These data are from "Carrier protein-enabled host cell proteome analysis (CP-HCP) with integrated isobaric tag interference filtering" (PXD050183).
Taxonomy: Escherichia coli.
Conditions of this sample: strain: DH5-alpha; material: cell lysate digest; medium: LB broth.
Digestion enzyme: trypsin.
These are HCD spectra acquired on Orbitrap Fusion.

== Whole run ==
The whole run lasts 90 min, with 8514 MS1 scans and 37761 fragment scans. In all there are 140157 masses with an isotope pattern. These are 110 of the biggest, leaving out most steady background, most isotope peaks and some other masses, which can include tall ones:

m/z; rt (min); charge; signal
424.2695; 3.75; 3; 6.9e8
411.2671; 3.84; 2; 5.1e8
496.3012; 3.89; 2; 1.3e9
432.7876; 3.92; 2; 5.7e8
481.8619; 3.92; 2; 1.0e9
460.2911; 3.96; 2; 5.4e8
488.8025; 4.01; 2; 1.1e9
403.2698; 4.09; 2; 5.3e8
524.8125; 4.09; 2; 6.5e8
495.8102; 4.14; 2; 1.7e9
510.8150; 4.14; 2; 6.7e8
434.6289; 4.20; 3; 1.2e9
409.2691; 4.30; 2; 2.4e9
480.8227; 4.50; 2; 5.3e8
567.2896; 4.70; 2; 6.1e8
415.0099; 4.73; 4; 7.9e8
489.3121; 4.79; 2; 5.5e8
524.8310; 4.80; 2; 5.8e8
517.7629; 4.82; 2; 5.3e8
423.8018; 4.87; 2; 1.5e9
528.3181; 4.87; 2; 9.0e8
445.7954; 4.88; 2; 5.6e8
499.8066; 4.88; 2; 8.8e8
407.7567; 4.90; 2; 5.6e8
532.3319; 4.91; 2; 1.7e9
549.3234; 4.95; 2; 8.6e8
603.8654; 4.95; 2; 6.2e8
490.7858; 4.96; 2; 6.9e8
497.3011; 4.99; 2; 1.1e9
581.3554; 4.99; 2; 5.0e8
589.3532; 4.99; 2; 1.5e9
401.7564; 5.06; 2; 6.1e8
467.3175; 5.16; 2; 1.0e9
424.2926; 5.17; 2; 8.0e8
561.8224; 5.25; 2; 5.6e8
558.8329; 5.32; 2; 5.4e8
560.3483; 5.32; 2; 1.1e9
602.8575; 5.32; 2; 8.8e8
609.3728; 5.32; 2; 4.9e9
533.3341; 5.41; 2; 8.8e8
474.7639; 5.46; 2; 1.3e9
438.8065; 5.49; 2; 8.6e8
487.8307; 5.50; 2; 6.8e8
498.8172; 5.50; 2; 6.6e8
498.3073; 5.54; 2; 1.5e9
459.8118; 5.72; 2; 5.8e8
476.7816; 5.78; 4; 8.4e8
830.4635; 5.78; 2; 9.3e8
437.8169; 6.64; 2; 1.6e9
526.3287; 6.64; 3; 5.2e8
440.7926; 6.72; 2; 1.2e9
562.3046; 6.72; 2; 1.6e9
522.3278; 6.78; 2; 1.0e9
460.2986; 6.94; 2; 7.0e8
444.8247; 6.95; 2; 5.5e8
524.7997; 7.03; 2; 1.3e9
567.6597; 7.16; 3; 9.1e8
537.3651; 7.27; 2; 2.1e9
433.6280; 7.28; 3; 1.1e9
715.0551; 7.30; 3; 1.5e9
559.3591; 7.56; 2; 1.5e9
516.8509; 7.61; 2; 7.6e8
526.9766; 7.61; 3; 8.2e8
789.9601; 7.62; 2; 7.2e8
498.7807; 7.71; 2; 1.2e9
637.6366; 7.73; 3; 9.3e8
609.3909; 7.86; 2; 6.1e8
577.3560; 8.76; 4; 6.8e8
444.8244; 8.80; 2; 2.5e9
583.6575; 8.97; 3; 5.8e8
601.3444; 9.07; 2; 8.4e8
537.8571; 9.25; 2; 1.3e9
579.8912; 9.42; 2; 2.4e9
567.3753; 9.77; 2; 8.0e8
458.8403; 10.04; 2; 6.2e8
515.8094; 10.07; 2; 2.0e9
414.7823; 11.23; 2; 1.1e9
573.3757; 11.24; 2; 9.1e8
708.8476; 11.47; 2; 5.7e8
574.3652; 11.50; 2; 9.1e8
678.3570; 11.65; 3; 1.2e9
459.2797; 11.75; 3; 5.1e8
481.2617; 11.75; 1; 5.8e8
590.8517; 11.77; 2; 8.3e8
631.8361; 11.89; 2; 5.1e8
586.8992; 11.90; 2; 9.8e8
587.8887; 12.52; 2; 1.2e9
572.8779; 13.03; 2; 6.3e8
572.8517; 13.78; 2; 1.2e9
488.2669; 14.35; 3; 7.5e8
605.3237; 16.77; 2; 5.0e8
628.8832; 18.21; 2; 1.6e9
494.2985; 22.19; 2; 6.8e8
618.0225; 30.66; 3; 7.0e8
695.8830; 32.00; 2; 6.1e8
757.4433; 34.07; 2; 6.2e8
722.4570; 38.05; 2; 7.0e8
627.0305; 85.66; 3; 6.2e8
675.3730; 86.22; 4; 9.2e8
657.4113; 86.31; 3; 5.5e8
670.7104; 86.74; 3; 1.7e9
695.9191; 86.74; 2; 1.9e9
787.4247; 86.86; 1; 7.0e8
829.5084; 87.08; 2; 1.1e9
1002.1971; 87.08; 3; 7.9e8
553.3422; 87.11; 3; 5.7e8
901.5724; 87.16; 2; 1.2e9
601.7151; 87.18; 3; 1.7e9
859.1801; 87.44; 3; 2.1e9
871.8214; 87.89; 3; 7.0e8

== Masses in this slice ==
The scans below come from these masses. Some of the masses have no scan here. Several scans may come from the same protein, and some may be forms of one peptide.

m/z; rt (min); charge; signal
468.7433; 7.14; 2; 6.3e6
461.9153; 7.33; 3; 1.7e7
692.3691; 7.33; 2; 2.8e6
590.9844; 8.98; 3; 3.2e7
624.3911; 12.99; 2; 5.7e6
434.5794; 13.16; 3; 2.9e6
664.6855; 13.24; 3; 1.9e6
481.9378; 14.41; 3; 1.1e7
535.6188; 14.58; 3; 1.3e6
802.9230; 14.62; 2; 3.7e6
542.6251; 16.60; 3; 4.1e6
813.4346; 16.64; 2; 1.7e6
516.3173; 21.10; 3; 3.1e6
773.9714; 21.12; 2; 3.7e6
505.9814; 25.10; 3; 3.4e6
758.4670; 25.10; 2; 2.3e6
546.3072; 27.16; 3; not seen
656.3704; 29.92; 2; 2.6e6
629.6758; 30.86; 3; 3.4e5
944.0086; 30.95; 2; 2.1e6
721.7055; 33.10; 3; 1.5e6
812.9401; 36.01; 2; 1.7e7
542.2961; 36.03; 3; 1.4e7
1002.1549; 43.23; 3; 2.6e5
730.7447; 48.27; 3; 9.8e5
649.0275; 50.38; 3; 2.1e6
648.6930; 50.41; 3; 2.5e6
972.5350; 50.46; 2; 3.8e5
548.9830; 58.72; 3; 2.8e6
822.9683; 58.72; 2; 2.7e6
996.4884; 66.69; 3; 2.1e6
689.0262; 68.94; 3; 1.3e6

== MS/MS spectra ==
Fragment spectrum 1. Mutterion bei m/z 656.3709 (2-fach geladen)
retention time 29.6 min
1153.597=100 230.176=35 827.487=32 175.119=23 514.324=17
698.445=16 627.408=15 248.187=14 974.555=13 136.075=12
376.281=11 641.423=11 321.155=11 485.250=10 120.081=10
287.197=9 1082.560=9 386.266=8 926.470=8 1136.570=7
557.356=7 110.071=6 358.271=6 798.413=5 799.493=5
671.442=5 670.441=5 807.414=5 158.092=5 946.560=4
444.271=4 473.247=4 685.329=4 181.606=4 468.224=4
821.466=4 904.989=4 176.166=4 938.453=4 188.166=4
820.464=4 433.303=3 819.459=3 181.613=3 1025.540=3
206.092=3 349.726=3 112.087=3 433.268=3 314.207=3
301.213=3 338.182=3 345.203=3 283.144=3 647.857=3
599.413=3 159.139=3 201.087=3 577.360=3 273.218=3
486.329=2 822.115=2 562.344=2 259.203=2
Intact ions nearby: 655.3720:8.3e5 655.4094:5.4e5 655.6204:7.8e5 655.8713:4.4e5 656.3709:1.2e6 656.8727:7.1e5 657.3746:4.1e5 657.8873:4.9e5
Fragment assignments: y_1 +R (175.12), y_2 +Y (338.18), y_3 +F (485.25), y_5 +AE (685.33), y_6 +L (798.41), y_7 +Q (926.47), y_8 +V (1025.54), b_3 +(tmt)-GVQ (514.32), b_4 +L (627.41), b_5 +A (698.45), b_6 +E (827.49), b_7 +F (974.56), y_1-NH3 (158.09), y_2-NH3 (321.16), y_3-NH3 (468.22), a_5 (670.44), a_7 (946.56), p-NH3++ (647.86), immonium R-NH3 (112.09), immonium F (120.08), immonium Y (136.08)
Best match: (tmt)-GVQLAEFYR
Confidence: firm
Other candidates: n/a

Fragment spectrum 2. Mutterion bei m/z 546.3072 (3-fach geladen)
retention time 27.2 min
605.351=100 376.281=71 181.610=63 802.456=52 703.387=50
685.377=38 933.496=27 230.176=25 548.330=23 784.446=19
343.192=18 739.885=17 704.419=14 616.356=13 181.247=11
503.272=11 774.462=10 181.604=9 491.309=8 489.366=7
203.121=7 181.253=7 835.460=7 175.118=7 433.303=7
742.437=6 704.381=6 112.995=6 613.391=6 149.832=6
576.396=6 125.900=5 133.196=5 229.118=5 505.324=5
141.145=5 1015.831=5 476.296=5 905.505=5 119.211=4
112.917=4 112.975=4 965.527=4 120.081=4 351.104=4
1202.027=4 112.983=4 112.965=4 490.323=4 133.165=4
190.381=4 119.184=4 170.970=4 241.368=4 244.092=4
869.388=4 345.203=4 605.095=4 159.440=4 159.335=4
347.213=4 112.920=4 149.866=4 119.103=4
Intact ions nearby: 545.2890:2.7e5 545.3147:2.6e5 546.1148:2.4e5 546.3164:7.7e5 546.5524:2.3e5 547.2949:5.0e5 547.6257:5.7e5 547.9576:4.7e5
Fragment assignments: y_1 +K(tmt) (376.28), y_2 +D (491.31), y_3 +G (548.33), y_4 +G (605.35), y_5 +V (704.42), y_6 +M (835.46), b_1 +(tmt)-D (345.20), b_3 +GT (503.27), b_4 +L (616.36), b_5 +S (703.39), b_6 +V (802.46), b_7 +M (933.50), b_5-H2O (685.38), b_6-H2O (784.45), a_6 (774.46), a_7 (905.51)
Best match: (tmt)-DGTLSVMVGGDK(tmt)
Confidence: firm
Other candidates: n/a

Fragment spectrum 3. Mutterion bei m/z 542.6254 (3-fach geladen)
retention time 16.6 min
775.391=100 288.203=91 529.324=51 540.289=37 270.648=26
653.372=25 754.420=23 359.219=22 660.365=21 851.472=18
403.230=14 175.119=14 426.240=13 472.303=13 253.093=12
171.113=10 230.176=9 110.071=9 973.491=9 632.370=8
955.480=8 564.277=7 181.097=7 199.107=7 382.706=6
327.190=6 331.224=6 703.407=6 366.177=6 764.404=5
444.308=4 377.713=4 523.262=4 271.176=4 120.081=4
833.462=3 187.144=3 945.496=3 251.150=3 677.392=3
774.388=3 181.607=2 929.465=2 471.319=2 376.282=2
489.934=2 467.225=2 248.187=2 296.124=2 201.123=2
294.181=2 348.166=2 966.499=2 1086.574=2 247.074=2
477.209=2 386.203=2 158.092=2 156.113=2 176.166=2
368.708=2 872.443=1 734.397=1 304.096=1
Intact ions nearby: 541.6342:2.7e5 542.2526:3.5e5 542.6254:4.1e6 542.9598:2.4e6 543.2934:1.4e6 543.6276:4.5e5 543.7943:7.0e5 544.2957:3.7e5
Fragment assignments: y_1 +R (175.12), y_2 +I (288.20), y_3 +D (403.23), y_4 +H (540.29), y_4++ (270.65), y_5 +I (653.37), y_5++ (327.19), y_6 +T (754.42), y_6++ (377.71), y_7 +P (851.47), y_7++ (426.24), y_8 +D (966.50), b_4 (660.37), b_5 +D (775.39), b_6 +P (872.44), b_7 +T (973.49), b_8 +I (1086.57), y_1-NH3 (158.09), y_2-NH3 (271.18), y_3-NH3 (386.20), y_4-NH3 (523.26), y_6-H2O++ (368.71), y_7-H2O (833.46), b_7-H2O (955.48), a_7 (945.50), internal LG (171.11), internal PT-H2O (181.10), internal PT (199.11), internal MD (247.07), internal IH (251.15), internal HD (253.09), internal GMD (304.10), internal IHD (366.18), internal TIHD (467.23), internal PTIHD (564.28), immonium H (110.07)
Best match: (tmt)-ELGMDPTIHDIR
Confidence: firm
Other candidates: n/a

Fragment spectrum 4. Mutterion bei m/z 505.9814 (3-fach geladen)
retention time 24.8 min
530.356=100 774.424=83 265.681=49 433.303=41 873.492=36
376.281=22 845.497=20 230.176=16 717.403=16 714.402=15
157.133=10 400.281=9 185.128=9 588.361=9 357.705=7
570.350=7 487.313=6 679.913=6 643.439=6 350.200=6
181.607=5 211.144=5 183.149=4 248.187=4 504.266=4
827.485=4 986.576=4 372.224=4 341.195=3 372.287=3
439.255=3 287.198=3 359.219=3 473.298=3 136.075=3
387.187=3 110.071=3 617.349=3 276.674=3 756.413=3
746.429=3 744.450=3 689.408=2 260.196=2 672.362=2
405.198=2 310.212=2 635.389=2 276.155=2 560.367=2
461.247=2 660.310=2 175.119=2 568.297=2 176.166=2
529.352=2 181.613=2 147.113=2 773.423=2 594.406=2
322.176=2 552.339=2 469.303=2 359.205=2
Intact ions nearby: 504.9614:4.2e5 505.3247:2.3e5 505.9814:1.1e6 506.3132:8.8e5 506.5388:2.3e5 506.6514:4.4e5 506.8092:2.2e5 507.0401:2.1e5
Fragment assignments: y_1 +K(tmt) (376.28), y_2 +G (433.30), y_3 +P (530.36), y_3++ (265.68), y_4 +L (643.44), b_1 +(tmt)-G (287.20), b_2 +I (400.28), b_3 +S (487.31), b_4 +T (588.36), b_5 +E (717.40), b_6 +G (774.42), b_7 +V (873.49), b_8 +L (986.58), b_3-H2O (469.30), b_4-H2O (570.35), b_6-H2O (756.41), a_2 (372.29), a_4 (560.37), a_5 (689.41), a_6 (746.43), a_7 (845.50)
Best match: (tmt)-GISTEGVLPGK(tmt)
Confidence: firm
Other candidates: n/a

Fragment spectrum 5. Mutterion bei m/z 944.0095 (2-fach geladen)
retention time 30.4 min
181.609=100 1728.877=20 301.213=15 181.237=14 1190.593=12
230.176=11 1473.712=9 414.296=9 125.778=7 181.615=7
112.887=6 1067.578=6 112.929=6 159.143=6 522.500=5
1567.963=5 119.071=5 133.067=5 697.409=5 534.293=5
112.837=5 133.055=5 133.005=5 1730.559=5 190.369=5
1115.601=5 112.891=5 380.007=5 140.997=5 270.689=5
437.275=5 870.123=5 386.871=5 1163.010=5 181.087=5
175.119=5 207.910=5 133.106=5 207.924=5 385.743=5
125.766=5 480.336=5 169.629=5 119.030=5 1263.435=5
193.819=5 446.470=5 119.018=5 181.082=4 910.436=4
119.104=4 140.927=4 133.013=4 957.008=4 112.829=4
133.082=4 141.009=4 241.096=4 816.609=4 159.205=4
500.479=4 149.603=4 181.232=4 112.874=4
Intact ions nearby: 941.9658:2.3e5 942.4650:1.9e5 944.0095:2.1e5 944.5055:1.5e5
Fragment assignments: y_1 +R (175.12), y_11 (1190.59), y_14 +GPE (1473.71), b_1 +(tmt)-A (301.21), b_2 +L (414.30), b_5 +GPE (697.41), b_9 (1067.58)
Best match: (tmt)-ALGPEPMAAAYVQPSR
Confidence: good
Other candidates: n/a

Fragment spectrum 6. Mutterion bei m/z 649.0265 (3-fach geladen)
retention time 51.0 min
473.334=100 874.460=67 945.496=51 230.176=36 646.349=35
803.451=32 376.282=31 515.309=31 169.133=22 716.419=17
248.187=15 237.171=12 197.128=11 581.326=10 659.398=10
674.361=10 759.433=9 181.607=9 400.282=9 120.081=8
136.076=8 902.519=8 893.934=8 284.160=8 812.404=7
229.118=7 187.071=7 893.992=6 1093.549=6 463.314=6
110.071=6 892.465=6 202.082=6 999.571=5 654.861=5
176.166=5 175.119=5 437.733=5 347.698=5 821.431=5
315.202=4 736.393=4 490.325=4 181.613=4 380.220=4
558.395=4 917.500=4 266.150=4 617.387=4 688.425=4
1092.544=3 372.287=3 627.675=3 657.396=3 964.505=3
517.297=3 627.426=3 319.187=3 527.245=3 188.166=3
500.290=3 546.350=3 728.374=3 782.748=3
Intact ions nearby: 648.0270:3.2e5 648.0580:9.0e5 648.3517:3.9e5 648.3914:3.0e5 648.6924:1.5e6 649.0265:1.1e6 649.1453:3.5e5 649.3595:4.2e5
Fragment assignments: y_1 +K(tmt) (376.28), y_2 +P (473.33), y_2++ (237.17), y_4 +GE (659.40), y_5 +G (716.42), y_6 +S (803.45), y_7 +V (902.52), y_8 +P (999.57), y_8++ (500.29), b_2 +(tmt)-GI (400.28), b_3 +D (515.31), b_4 +M (646.35), b_5 +L (759.43), b_6 +D (874.46), b_7 +A (945.50), a_2 (372.29), a_7 (917.50), internal PV-CO (169.13), internal DA (187.07), internal PV (197.13), internal SGG (202.08), internal ID (229.12), internal PVS-H2O (266.15), internal PVS (284.16)
Best match: (tmt)-GIDMLDAPVSGGEPK(tmt) with an M+1 precursor
Confidence: firm
Other candidates: n/a

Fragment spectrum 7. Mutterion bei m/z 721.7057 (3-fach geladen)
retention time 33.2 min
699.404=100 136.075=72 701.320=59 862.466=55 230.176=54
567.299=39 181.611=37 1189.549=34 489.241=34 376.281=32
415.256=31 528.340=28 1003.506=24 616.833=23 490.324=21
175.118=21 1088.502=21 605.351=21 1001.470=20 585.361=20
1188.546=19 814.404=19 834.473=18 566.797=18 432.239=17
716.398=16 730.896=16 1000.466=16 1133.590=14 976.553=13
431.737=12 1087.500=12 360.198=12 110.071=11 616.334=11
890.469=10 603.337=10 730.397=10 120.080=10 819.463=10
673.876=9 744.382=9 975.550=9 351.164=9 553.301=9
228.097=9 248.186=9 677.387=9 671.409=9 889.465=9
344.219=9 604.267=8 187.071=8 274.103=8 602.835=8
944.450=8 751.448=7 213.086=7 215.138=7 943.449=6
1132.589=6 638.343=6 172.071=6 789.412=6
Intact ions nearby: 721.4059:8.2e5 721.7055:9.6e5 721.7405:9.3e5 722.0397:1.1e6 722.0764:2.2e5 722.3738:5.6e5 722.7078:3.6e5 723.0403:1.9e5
Fragment assignments: y_1 +R (175.12), y_3 +NA (360.20), y_4 +E (489.24), y_5 +D (604.27), y_6 +P (701.32), y_6++ (351.16), y_7 +L (814.40), y_8 +E (943.45), y_9 +G (1000.47), y_10 +S (1087.50), y_11 +T (1188.55), b_3 +(tmt)-NAI (528.34), b_4 +G (585.36), b_5 +N (699.40), b_6 +Y (862.47), b_7 +I (975.55), internal GN (172.07), internal GE (187.07), internal PD (213.09), internal IT (215.14), internal SGE (274.10), immonium Y (136.08), y_8 isotope (944.45)
Best match: (tmt)-NAIGNYITSGELPDENAR
Confidence: firm
Other candidates: n/a

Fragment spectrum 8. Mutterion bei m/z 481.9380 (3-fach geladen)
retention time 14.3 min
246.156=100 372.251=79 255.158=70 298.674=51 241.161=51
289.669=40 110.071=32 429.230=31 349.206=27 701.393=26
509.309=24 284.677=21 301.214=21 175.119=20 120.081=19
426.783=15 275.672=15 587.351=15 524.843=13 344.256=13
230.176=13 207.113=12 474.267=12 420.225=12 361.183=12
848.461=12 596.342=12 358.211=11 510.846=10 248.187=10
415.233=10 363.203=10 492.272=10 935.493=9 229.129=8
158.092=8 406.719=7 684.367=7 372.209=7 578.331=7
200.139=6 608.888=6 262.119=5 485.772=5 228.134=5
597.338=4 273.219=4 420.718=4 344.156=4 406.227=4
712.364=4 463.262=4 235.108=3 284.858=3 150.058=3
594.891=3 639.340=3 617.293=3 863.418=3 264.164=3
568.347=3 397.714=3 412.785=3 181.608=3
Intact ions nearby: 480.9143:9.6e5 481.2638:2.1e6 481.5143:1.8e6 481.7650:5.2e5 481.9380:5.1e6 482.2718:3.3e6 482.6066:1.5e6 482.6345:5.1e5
Fragment assignments: y_1 +R (175.12), y_2 +A (246.16), y_3 +D (361.18), y_4 +L (474.27), y_5 +L (587.35), y_6 +N (701.39), y_7 +F (848.46), y_8 +S (935.49), b_2 +(tmt)-AA (372.25), b_3 +H (509.31), b_3++ (255.16), b_4 +S (596.34), b_4++ (298.67), b_5++ +F (372.21), b_6++ +N (429.23), b_7++ +L (485.77), y_1-NH3 (158.09), y_2-NH3 (229.13), y_3-NH3 (344.16), y_6-NH3 (684.37), b_4-H2O (578.33), b_4-H2O++ (289.67), b_5-H2O++ (363.20), b_6-H2O++ (420.23), b_6-NH3++ (420.72), a_2 (344.26), internal NL-CO (200.14), internal SF-CO (207.11), internal NL (228.13), internal SF (235.11), internal FN (262.12), immonium H (110.07), immonium F (120.08)
Best match: (tmt)-AAHSFNLLDAR
Confidence: firm
Other candidates: n/a

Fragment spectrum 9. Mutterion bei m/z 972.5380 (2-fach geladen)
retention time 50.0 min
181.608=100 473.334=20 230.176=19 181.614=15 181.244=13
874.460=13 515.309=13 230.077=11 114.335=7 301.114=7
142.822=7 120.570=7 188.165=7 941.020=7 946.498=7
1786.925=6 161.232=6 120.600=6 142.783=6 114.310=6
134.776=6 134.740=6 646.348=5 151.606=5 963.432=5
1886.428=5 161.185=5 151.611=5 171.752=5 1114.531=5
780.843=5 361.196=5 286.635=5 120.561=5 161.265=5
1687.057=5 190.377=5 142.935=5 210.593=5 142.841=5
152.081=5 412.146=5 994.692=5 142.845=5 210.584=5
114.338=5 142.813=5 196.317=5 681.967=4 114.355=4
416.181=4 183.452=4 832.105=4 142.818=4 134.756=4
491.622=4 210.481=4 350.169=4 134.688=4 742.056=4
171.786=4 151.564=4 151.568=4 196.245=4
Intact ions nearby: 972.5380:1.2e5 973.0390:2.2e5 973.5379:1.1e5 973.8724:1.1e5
Fragment assignments: y_2 +PK(tmt) (473.33), b_3 +(tmt)-GID (515.31), b_4 +M (646.35), b_6 +LD (874.46)
Best match: (tmt)-GIDMLDAPVSGGEPK(tmt)
Confidence: good
Other candidates: n/a

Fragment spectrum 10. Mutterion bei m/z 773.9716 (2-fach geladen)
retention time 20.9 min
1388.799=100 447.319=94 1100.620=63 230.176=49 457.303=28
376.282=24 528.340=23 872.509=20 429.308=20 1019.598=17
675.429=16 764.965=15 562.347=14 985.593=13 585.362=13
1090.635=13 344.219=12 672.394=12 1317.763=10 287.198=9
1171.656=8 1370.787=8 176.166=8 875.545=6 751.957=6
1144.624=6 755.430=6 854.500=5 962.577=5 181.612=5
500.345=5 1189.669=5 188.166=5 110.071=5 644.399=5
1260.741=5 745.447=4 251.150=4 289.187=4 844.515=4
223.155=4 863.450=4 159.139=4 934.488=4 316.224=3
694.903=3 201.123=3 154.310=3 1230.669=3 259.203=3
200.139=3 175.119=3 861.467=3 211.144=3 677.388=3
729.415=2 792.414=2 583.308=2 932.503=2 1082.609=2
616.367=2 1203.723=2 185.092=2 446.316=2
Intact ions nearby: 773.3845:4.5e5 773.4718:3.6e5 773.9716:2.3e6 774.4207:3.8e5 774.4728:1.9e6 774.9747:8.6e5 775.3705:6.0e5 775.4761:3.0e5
Fragment assignments: y_1 +K(tmt) (376.28), y_2 +A (447.32), y_3 +D (562.35), y_4 +L (675.43), y_6 +TV (875.55), y_7 +S (962.58), y_8 +G (1019.60), y_9 +A (1090.64), y_10 +L (1203.72), y_11 +G (1260.74), b_1 +(tmt)-G (287.20), b_2 +G (344.22), b_3 +L (457.30), b_4 +A (528.34), b_5 +G (585.36), b_6 +S (672.39), b_8 +TV (872.51), b_9 +L (985.59), b_10 +D (1100.62), b_11 +A (1171.66), b_7-H2O (755.43), b_8-H2O (854.50), b_10-H2O (1082.61), a_1 (259.20), a_2 (316.22), a_3 (429.31), a_4 (500.35), a_6 (644.40), a_8 (844.52), p-H2O++ (764.97), internal TV (201.12)
Best match: (tmt)-GGLAGSTVLDAK(tmt)
Confidence: firm
Other candidates: n/a

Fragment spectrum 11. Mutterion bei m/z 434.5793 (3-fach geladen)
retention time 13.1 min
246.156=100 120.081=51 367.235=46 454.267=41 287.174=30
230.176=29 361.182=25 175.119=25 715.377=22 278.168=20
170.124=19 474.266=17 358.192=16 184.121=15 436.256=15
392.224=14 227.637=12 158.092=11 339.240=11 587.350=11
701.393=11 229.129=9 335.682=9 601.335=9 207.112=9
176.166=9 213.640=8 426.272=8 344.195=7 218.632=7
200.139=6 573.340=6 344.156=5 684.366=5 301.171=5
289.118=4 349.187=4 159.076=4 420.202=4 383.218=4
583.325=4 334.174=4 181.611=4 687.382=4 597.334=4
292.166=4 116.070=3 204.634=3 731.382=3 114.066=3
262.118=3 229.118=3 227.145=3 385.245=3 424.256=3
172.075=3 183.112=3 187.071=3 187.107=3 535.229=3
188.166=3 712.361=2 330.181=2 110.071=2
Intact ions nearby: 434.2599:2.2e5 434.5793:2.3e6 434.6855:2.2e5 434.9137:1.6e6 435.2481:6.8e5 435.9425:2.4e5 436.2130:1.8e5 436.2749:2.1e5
Against scan 8, the neutral mass is about 142.08 Da lighter. Recurring here: scan 8's y_1, y_2, y_3, y_4, y_5 and y_6. Shifted by that mass, divided by the ion's charge: that scan's b_3 to 367.24 (b_1 here), b_3++ to 184.12 (b_1++ here), b_4 to 454.27 (b_2 here), b_4++ to 227.64 (b_2++ here), b_5++ to 301.17 (b_3++ here).
Fragment assignments: y_1 +R (175.12), y_2 +A (246.16), y_3 +D (361.18), y_4 +L (474.27), y_5 +L (587.35), y_6 +N (701.39), b_1 +(tmt)-H (367.24), b_1++ (184.12), b_2 +S (454.27), b_2++ (227.64), b_3 +F (601.34), b_3++ (301.17), b_4 +N (715.38), b_4++ (358.19), y_1-NH3 (158.09), y_2-NH3 (229.13), y_3-NH3 (344.16), y_6-NH3 (684.37), b_2-H2O (436.26), b_2-H2O++ (218.63), b_3-H2O (583.33), b_3-H2O++ (292.17), b_4-H2O++ (349.19), a_1 (339.24), a_2 (426.27), a_3 (573.34), a_4 (687.38), internal DA-CO (159.08), internal DA (187.07), internal LD (229.12), internal FN (262.12), immonium H (110.07), immonium F (120.08)
Best match: (tmt)-HSFNLLDAR
Confidence: firm
Other candidates: n/a

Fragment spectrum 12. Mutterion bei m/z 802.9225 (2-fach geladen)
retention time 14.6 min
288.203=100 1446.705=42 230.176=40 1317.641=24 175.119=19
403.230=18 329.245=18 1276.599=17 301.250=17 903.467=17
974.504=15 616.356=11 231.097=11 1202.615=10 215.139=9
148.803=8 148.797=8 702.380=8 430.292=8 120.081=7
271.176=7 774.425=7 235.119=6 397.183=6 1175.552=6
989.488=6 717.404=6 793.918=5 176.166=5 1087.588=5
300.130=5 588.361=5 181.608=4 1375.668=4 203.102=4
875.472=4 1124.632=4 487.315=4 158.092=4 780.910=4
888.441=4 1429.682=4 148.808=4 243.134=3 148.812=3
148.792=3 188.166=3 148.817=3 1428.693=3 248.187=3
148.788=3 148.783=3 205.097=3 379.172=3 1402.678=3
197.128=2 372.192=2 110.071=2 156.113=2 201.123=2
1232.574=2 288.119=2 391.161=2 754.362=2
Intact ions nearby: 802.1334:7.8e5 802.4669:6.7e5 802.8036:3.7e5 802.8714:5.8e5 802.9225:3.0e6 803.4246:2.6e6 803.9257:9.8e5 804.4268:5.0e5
Fragment assignments: y_1 +R (175.12), y_2 +L (288.20), y_3 +D (403.23), y_6 +AID (702.38), y_8 +GE (888.44), y_9 +T (989.49), y_11 +GE (1175.55), y_12 +T (1276.60), b_1 +(tmt)-V (329.25), b_2 +T (430.29), b_3 +G (487.32), b_4 +E (616.36), b_5 +T (717.40), b_6 +G (774.43), b_7 +E (903.47), b_8 +A (974.50), b_9 +I (1087.59), b_10 +D (1202.62), b_11 +D (1317.64), y_1-NH3 (158.09), y_2-NH3 (271.18), a_1 (301.25), a_4 (588.36), a_7 (875.47), p-H2O++ (793.92), internal ET-CO (203.10), internal ET (231.10), internal TGE (288.12)
Best match: (tmt)-VTGETGEAIDDLR
Confidence: firm
Other candidates: n/a

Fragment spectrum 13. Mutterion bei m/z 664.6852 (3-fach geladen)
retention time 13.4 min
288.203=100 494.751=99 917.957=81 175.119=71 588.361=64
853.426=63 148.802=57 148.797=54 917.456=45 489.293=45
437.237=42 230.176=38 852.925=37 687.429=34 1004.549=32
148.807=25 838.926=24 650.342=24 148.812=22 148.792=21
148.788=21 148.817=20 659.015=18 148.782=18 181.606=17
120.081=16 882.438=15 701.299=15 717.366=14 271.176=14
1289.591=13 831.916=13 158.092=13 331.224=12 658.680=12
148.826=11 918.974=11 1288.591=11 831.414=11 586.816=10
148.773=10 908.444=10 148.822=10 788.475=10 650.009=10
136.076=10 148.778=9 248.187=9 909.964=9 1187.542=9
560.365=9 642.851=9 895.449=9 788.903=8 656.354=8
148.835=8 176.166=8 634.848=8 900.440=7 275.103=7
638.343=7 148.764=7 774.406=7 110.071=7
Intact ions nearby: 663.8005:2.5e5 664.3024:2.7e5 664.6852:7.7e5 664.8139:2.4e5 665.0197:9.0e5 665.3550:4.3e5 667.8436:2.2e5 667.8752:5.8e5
Fragment assignments: y_1 +R (175.12), y_2 +L (288.20), y_5 +NWE (717.37), y_6++ +R (437.24), y_7++ +D (494.75), y_14++ (831.41), b_1 +(tmt)-T (331.22), b_3 +GT (489.29), b_4 +V (588.36), b_5 +V (687.43), b_6 +T (788.48), b_8 +TD (1004.55), b_10++ +DR (638.34), b_13++ +NWE (852.93), y_1-NH3 (158.09), y_2-NH3 (271.18), y_9-NH3 (1187.54), y_10-NH3 (1288.59), a_4 (560.37), p-H2O+++ (658.68), p-NH3+++ (659.02), y_14++ isotope (831.92), b_13++ isotope (853.43), y_10-NH3 isotope (1289.59)
Best match: (tmt)-TGTVVTTDDRNWELR
Confidence: firm
Other candidates: n/a

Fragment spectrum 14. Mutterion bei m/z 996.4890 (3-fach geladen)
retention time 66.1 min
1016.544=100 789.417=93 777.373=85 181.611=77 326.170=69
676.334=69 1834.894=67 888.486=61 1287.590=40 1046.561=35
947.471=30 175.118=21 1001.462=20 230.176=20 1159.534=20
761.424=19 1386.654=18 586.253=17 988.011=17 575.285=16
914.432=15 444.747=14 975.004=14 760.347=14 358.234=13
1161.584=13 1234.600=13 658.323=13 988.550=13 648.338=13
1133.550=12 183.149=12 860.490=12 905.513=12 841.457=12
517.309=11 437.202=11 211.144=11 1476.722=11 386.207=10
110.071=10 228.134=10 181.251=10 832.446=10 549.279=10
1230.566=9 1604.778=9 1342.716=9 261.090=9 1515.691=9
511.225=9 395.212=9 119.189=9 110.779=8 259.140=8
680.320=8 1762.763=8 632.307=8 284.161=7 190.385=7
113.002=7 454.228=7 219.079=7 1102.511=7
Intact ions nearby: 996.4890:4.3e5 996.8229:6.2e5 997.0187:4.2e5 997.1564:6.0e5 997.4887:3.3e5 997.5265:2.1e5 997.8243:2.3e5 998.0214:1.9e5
Fragment assignments: y_1 +R (175.12), y_4 +TC(cam)L (549.28), y_5 +M (680.32), y_6 +P (777.37), y_7 +H (914.43), y_8 +S (1001.46), y_9 +T (1102.51), y_10 +G (1159.53), y_11 +A (1230.57), y_12 +G (1287.59), y_13 +V (1386.65), y_14 +E (1515.69), b_3 +(tmt)-QGC(cam) (575.29), b_4 +T (676.33), b_5 +I (789.42), b_6 +V (888.49), b_7 +Q (1016.54), y_6-NH3 (760.35), b_4-H2O (658.32), a_6 (860.49), internal PL-CO (183.15), internal PL (211.14), internal VQ (228.13), internal ME (261.09), internal PLD (326.17), internal QPLD (454.23), internal PLDME (586.25), immonium H (110.07)
Best match: (tmt)-QGC(cam)TIVQPLDMEVGAGTSHPMTC(cam)LR
Confidence: firm
Other candidates: n/a

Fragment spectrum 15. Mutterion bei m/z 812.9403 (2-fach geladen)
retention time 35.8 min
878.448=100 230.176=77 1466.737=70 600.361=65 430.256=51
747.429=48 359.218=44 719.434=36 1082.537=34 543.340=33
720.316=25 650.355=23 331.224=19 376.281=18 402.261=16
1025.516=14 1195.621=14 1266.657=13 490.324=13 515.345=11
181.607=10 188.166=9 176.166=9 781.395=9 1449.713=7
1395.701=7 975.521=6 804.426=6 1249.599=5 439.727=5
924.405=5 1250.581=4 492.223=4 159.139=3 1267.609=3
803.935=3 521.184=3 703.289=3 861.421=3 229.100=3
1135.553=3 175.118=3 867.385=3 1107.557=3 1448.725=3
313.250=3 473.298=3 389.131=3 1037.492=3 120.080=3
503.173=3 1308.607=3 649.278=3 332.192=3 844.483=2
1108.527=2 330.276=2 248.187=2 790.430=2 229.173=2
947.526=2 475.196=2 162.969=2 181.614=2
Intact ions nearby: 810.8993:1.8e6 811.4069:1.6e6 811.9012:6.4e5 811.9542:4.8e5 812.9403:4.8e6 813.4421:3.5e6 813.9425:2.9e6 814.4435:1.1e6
Fragment assignments: y_1 +K(tmt) (376.28), y_2 +N (490.32), y_3 +C(cam) (650.36), y_4 +M (781.40), y_5 +P (878.45), y_5++ (439.73), y_6 +F (1025.52), y_7 +G (1082.54), y_8 +L (1195.62), y_9 +A (1266.66), b_1 +(tmt)-E (359.22), b_2 +A (430.26), b_3 +L (543.34), b_4 +G (600.36), b_5 +F (747.43), b_6 +P (844.48), b_7 +M (975.52), b_8 +C(cam) (1135.55), b_9 +N (1249.60), y_2-NH3 (473.30), y_5-NH3 (861.42), a_1 (331.22), a_2 (402.26), a_3 (515.35), a_5 (719.43), a_7 (947.53), a_8 (1107.56), p-H2O++ (803.94), p-NH3++ (804.43), internal PM (229.10), internal PMC(cam) (389.13), immonium F (120.08)
Best match: (tmt)-EALGFPMC(cam)NK(tmt)
Confidence: firm
Other candidates: n/a

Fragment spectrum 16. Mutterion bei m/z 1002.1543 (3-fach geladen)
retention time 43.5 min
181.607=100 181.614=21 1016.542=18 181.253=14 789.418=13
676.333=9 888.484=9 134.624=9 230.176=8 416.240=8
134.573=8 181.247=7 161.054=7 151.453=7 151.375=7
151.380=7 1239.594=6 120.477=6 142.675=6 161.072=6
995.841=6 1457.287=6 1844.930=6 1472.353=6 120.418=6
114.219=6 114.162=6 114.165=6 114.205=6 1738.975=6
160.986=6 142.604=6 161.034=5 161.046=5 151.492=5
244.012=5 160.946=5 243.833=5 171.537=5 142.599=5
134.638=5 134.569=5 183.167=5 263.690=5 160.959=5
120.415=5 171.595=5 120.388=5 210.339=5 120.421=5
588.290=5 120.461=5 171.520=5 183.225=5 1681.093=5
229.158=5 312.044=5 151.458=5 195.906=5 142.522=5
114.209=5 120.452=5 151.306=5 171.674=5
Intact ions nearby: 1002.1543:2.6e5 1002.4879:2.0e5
Fragment assignments: b_4 (676.33), b_5 +I (789.42), b_6 +V (888.48), b_7 +Q (1016.54), y_12-CH4SO (1239.59)
Best match: (tmt)-QGC(cam)TIVQPLDMEVGAGTSHPM(ox)TC(cam)LR with an M+1 precursor
Confidence: speculative
Other candidates: (tmt)-QGC(cam)TIVQPLDM(ox)EVGAGTSHPMTC(cam)LR with an M+1 precursor - speculative
Same sequence; the site is what is uncertain.

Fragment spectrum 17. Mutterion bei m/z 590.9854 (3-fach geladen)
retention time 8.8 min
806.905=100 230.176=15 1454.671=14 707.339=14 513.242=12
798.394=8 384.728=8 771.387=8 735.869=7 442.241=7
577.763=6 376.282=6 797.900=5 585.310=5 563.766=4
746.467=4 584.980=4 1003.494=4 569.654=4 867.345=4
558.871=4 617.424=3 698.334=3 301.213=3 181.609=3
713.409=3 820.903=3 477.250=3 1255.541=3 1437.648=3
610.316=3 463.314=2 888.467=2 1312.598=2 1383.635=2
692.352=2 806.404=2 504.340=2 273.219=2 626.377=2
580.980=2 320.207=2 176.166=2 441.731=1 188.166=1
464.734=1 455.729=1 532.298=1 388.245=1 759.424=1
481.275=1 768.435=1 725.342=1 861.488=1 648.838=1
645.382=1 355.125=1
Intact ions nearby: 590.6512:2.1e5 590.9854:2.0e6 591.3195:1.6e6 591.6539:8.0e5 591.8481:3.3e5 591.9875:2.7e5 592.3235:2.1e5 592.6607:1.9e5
Fragment assignments: none made
Best match: no confident match

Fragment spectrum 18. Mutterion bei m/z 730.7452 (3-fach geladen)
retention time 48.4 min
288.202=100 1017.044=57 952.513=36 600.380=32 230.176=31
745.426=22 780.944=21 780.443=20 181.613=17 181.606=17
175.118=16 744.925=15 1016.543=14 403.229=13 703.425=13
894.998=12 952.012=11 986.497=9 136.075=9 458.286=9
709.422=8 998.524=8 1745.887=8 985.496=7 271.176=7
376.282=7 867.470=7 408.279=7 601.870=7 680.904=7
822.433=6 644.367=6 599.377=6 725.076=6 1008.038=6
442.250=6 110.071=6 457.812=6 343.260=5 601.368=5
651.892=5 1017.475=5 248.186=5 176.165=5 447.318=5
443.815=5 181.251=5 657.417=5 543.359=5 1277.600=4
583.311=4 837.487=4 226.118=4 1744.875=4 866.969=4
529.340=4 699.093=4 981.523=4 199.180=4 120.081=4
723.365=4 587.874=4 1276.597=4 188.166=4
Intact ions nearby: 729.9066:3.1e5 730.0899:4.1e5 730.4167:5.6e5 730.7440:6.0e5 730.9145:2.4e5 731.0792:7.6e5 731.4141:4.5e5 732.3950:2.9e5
Against scan 12, this peptide measures about 585.38 Da heavier. The peaks in common include that scan's y_1, y_2, y_3 and y_12.
Fragment assignments: y_1 +R (175.12), y_2 +L (288.20), y_3 +D (403.23), y_12 (1276.60), y_14++ +K(tmt)V (866.97), b_1 +(tmt)-L (343.26), b_2 +D (458.29), b_3++ +K(tmt) (408.28), b_4++ +V (457.81), b_7++ +TGE (601.37), b_8++ +T (651.89), b_10++ +GE (744.93), b_11++ +A (780.44), b_14++ +IDD (952.01), y_2-NH3 (271.18), p-NH3+++ (725.08), b_7++ isotope (601.87), b_10++ isotope (745.43), b_11++ isotope (780.94), y_14++ isotope (867.47), y_12 isotope (1277.60)
Best match: (tmt)-LDK(tmt)VTGETGEAIDDLR
Confidence: firm
Other candidates: n/a

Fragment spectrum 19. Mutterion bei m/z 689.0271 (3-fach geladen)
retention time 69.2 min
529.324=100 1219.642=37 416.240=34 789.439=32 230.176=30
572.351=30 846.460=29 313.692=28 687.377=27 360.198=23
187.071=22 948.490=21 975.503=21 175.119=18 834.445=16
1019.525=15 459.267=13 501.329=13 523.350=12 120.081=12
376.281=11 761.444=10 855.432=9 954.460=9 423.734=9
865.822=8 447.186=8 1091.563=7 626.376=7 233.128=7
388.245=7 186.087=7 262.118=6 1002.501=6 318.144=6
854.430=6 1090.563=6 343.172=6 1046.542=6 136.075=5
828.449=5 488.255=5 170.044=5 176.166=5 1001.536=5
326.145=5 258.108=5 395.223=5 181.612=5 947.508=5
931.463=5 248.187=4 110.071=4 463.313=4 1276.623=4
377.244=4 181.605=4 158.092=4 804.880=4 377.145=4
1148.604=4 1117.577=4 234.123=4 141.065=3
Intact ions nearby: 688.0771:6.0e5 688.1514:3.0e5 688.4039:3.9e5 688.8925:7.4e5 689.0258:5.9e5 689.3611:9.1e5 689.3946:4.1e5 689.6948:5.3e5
Fragment assignments: y_1 +R (175.12), y_3 +GQ (360.20), y_4 +V (459.27), y_5 +L (572.35), y_6 +D (687.38), y_7 +F (834.45), y_8 +N (948.49), y_9 +A (1019.53), y_10 +A (1090.56), y_12 +GE (1276.62), b_2 +(tmt)-GE (416.24), b_3 +L (529.32), b_4 +P (626.38), b_5 +Y (789.44), b_6 +G (846.46), b_7 +E (975.50), b_8 +A (1046.54), b_9 +A (1117.58), y_1-NH3 (158.09), y_3-NH3 (343.17), y_8-NH3 (931.46), y_9-NH3 (1002.50), b_6-H2O (828.45), a_2 (388.25), a_3 (501.33), a_5 (761.44), a_7 (947.51), internal AN (186.09), internal GE (187.07), internal NF-CO (234.12), internal GEA (258.11), internal NF (262.12), internal PYG (318.14), internal NFD (377.15), internal PYGE (447.19), immonium F (120.08), immonium Y (136.08), y_10 isotope (1091.56)
Best match: (tmt)-GELPYGEAANFDLVGQR
Confidence: firm
Other candidates: n/a

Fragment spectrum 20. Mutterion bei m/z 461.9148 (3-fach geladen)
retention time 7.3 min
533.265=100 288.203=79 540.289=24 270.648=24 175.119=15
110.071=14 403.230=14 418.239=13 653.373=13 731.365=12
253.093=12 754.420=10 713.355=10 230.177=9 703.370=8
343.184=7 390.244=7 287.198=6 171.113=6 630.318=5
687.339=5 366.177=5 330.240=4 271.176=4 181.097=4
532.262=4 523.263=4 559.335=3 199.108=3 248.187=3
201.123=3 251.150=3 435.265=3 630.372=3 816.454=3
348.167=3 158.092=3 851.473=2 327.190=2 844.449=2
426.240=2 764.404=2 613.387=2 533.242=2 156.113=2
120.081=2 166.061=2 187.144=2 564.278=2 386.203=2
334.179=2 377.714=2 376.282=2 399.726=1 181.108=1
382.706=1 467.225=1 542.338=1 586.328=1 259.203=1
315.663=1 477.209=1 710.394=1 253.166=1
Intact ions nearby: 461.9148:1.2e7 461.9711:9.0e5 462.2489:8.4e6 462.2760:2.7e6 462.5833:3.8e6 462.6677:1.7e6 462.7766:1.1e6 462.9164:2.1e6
Compared with scan 3, this peptide measures about 242.13 Da lighter. Shared peaks include scan 3's y_4, y_4++, y_5, y_5++, y_6, y_6++, y_7 and y_7++. Shifted by that mass: scan 3's b_6 to 630.32 (b_4 here), b_7 to 731.37 (b_5 here), b_8 to 844.45 (b_6 here).
Fragment assignments: y_1 +R (175.12), y_2 +I (288.20), y_3 +D (403.23), y_4 +H (540.29), y_4++ (270.65), y_5 +I (653.37), y_5++ (327.19), y_6 +T (754.42), y_6++ (377.71), y_7 +P (851.47), y_7++ (426.24), b_4 (630.32), b_5 +T (731.37), b_6 +I (844.45), y_1-NH3 (158.09), y_2-NH3 (271.18), y_3-NH3 (386.20), y_4-NH3 (523.26), b_5-H2O (713.36), a_6 (816.45), internal PT-CO (171.11), internal PT-H2O (181.10), internal PT (199.11), internal IH (251.15), internal HD (253.09), internal IHD (366.18), internal TIHD (467.23), internal PTIHD (564.28), immonium H (110.07)
Best match: (tmt)-GMDPTIHDIR
Confidence: firm
Other candidates: n/a

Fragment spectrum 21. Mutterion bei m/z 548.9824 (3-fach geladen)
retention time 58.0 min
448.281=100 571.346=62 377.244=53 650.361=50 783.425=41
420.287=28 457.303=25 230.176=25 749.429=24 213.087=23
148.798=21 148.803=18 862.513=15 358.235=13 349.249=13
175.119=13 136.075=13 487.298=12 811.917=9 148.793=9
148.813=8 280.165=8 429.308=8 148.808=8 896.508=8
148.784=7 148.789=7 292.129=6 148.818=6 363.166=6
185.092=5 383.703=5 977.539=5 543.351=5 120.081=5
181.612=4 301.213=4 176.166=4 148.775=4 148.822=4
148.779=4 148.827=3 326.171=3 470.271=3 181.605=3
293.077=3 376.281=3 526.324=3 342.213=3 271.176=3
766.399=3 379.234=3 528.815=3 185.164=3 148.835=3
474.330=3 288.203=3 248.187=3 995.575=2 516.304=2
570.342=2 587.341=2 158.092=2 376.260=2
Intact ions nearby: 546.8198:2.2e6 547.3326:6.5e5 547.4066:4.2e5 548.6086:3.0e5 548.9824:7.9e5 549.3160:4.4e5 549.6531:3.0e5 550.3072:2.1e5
Fragment assignments: y_1 +R (175.12), y_2 +I (288.20), y_4 +QA (487.30), y_5 +Y (650.36), y_6 +V (749.43), y_7 +L (862.51), y_8 +D (977.54), b_1 +(tmt)-A (301.21), b_2 +G (358.24), b_3 +V (457.30), b_4 +N (571.35), b_6 +PD (783.43), b_7 +L (896.51), b_8 +V (995.58), y_1-NH3 (158.09), y_2-NH3 (271.18), y_3-NH3 (342.21), y_4-NH3 (470.27), b_6-NH3 (766.40), a_3 (429.31), internal PD-CO (185.09), internal PD (213.09), internal YQ (292.13), internal PDL (326.17), internal YQA (363.17), immonium Y (136.08)
Best match: (tmt)-AGVNPDLVYQAIR
Confidence: firm
Other candidates: n/a

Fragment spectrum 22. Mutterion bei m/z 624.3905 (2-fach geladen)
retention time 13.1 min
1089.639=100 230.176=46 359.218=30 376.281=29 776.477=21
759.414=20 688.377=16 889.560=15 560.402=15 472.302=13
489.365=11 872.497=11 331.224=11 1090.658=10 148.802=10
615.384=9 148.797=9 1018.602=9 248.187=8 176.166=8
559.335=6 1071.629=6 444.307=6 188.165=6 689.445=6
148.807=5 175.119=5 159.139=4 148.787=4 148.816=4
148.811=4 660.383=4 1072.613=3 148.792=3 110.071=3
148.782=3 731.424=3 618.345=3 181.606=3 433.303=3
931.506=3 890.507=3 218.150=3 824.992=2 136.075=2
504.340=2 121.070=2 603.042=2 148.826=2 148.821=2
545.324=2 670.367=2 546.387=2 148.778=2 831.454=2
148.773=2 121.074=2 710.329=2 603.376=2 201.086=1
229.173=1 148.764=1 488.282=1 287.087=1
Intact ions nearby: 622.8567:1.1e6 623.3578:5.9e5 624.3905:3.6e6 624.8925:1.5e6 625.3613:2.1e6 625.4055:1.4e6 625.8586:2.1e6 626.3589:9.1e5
Fragment assignments: y_1 +K(tmt) (376.28), y_2 +L (489.37), y_3 +A (560.40), y_4 +E (689.45), y_5 +S (776.48), y_6 +I (889.56), b_1 +(tmt)-E (359.22), b_2 +I (472.30), b_3 +S (559.34), b_4 +E (688.38), b_5 +A (759.41), b_6 +L (872.50), b_4-H2O (670.37), a_1 (331.22), a_2 (444.31), a_4 (660.38), a_5 (731.42), p-H2O++ (615.38)
Best match: (tmt)-EISEALK(tmt)
Confidence: firm
Other candidates: n/a

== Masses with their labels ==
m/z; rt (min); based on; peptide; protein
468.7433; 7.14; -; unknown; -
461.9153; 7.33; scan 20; (tmt)-GMDPTIHDIR; glyQ
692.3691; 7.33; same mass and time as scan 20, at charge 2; (tmt)-GMDPTIHDIR; glyQ
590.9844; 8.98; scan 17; unknown; -
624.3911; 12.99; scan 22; (tmt)-EISEALK(tmt); garR
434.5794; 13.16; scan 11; (tmt)-HSFNLLDAR; glyQ
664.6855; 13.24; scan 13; (tmt)-TGTVVTTDDRNWELR; amn
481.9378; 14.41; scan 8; (tmt)-AAHSFNLLDAR; glyQ
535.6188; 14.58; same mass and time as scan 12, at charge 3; (tmt)-VTGETGEAIDDLR; ygfB
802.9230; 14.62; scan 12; (tmt)-VTGETGEAIDDLR; ygfB
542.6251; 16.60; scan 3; (tmt)-ELGMDPTIHDIR; glyQ
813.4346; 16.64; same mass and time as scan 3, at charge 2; (tmt)-ELGMDPTIHDIR; glyQ
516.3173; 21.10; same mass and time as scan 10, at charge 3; (tmt)-GGLAGSTVLDAK(tmt); garR
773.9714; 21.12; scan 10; (tmt)-GGLAGSTVLDAK(tmt); garR
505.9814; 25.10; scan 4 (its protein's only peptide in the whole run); (tmt)-GISTEGVLPGK(tmt); sdaB (rests on one peptide)
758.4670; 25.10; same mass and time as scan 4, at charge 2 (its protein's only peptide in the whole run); (tmt)-GISTEGVLPGK(tmt); sdaB (rests on one peptide)
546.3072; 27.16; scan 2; (tmt)-DGTLSVMVGGDK(tmt); garR
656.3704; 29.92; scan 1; (tmt)-GVQLAEFYR; nudC
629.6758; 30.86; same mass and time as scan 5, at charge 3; (tmt)-ALGPEPMAAAYVQPSR; glyQ
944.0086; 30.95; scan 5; (tmt)-ALGPEPMAAAYVQPSR; glyQ
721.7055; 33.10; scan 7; (tmt)-NAIGNYITSGELPDENAR; amn
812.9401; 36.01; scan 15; (tmt)-EALGFPMC(cam)NK(tmt); glyQ
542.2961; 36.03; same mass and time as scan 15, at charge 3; (tmt)-EALGFPMC(cam)NK(tmt); glyQ
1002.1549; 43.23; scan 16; (tmt)-QGC(cam)TIVQPLDMEVGAGTSHPM(ox)TC(cam)LR with an M+1 precursor (only a guess); glyQ, if the peptide is right
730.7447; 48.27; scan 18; (tmt)-LDK(tmt)VTGETGEAIDDLR; ygfB
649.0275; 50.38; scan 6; (tmt)-GIDMLDAPVSGGEPK(tmt) with an M+1 precursor; garR
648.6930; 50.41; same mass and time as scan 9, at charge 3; (tmt)-GIDMLDAPVSGGEPK(tmt); garR
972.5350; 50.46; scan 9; (tmt)-GIDMLDAPVSGGEPK(tmt); garR
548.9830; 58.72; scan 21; (tmt)-AGVNPDLVYQAIR; garR
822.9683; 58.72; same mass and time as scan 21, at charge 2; (tmt)-AGVNPDLVYQAIR; garR
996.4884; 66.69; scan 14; (tmt)-QGC(cam)TIVQPLDMEVGAGTSHPMTC(cam)LR; glyQ
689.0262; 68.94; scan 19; (tmt)-GELPYGEAANFDLVGQR; nudC

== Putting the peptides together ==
- Scans 1 and 19: 2 peptides of NAD-capped RNA hydrolase NudC (nudC, Q8X6X7). These scans cover residues 26-42 and 85-93 of its 257 residues.
- Scans 2, 6, 9, 10, 21 and 22: 5 peptides of 2-hydroxy-3-oxopropionate reductase (garR, P0ABQ2). These scans cover residues 103-109, 112-126, 129-140 and 194-218 of its 294 residues.
- Scans 3, 5, 8, 11, 14, 15 and 20: 7 peptides of Glycine--tRNA ligase alpha subunit (glyQ, P67026). These scans cover residues 23-63, 104-115, 251-261 and 292-301 of its 303 residues. Scan 16 may belong here too.
- Scans 7 and 13: 2 peptides of AMP nucleosidase (amn, P0AE13). These scans cover residues 30-47 and 372-386 of its 484 residues.
- Scans 12 and 18: 2 peptides of UPF0149 protein YgfB (ygfB, P0A8C6). These scans cover residues 123-138 of its 192 residues.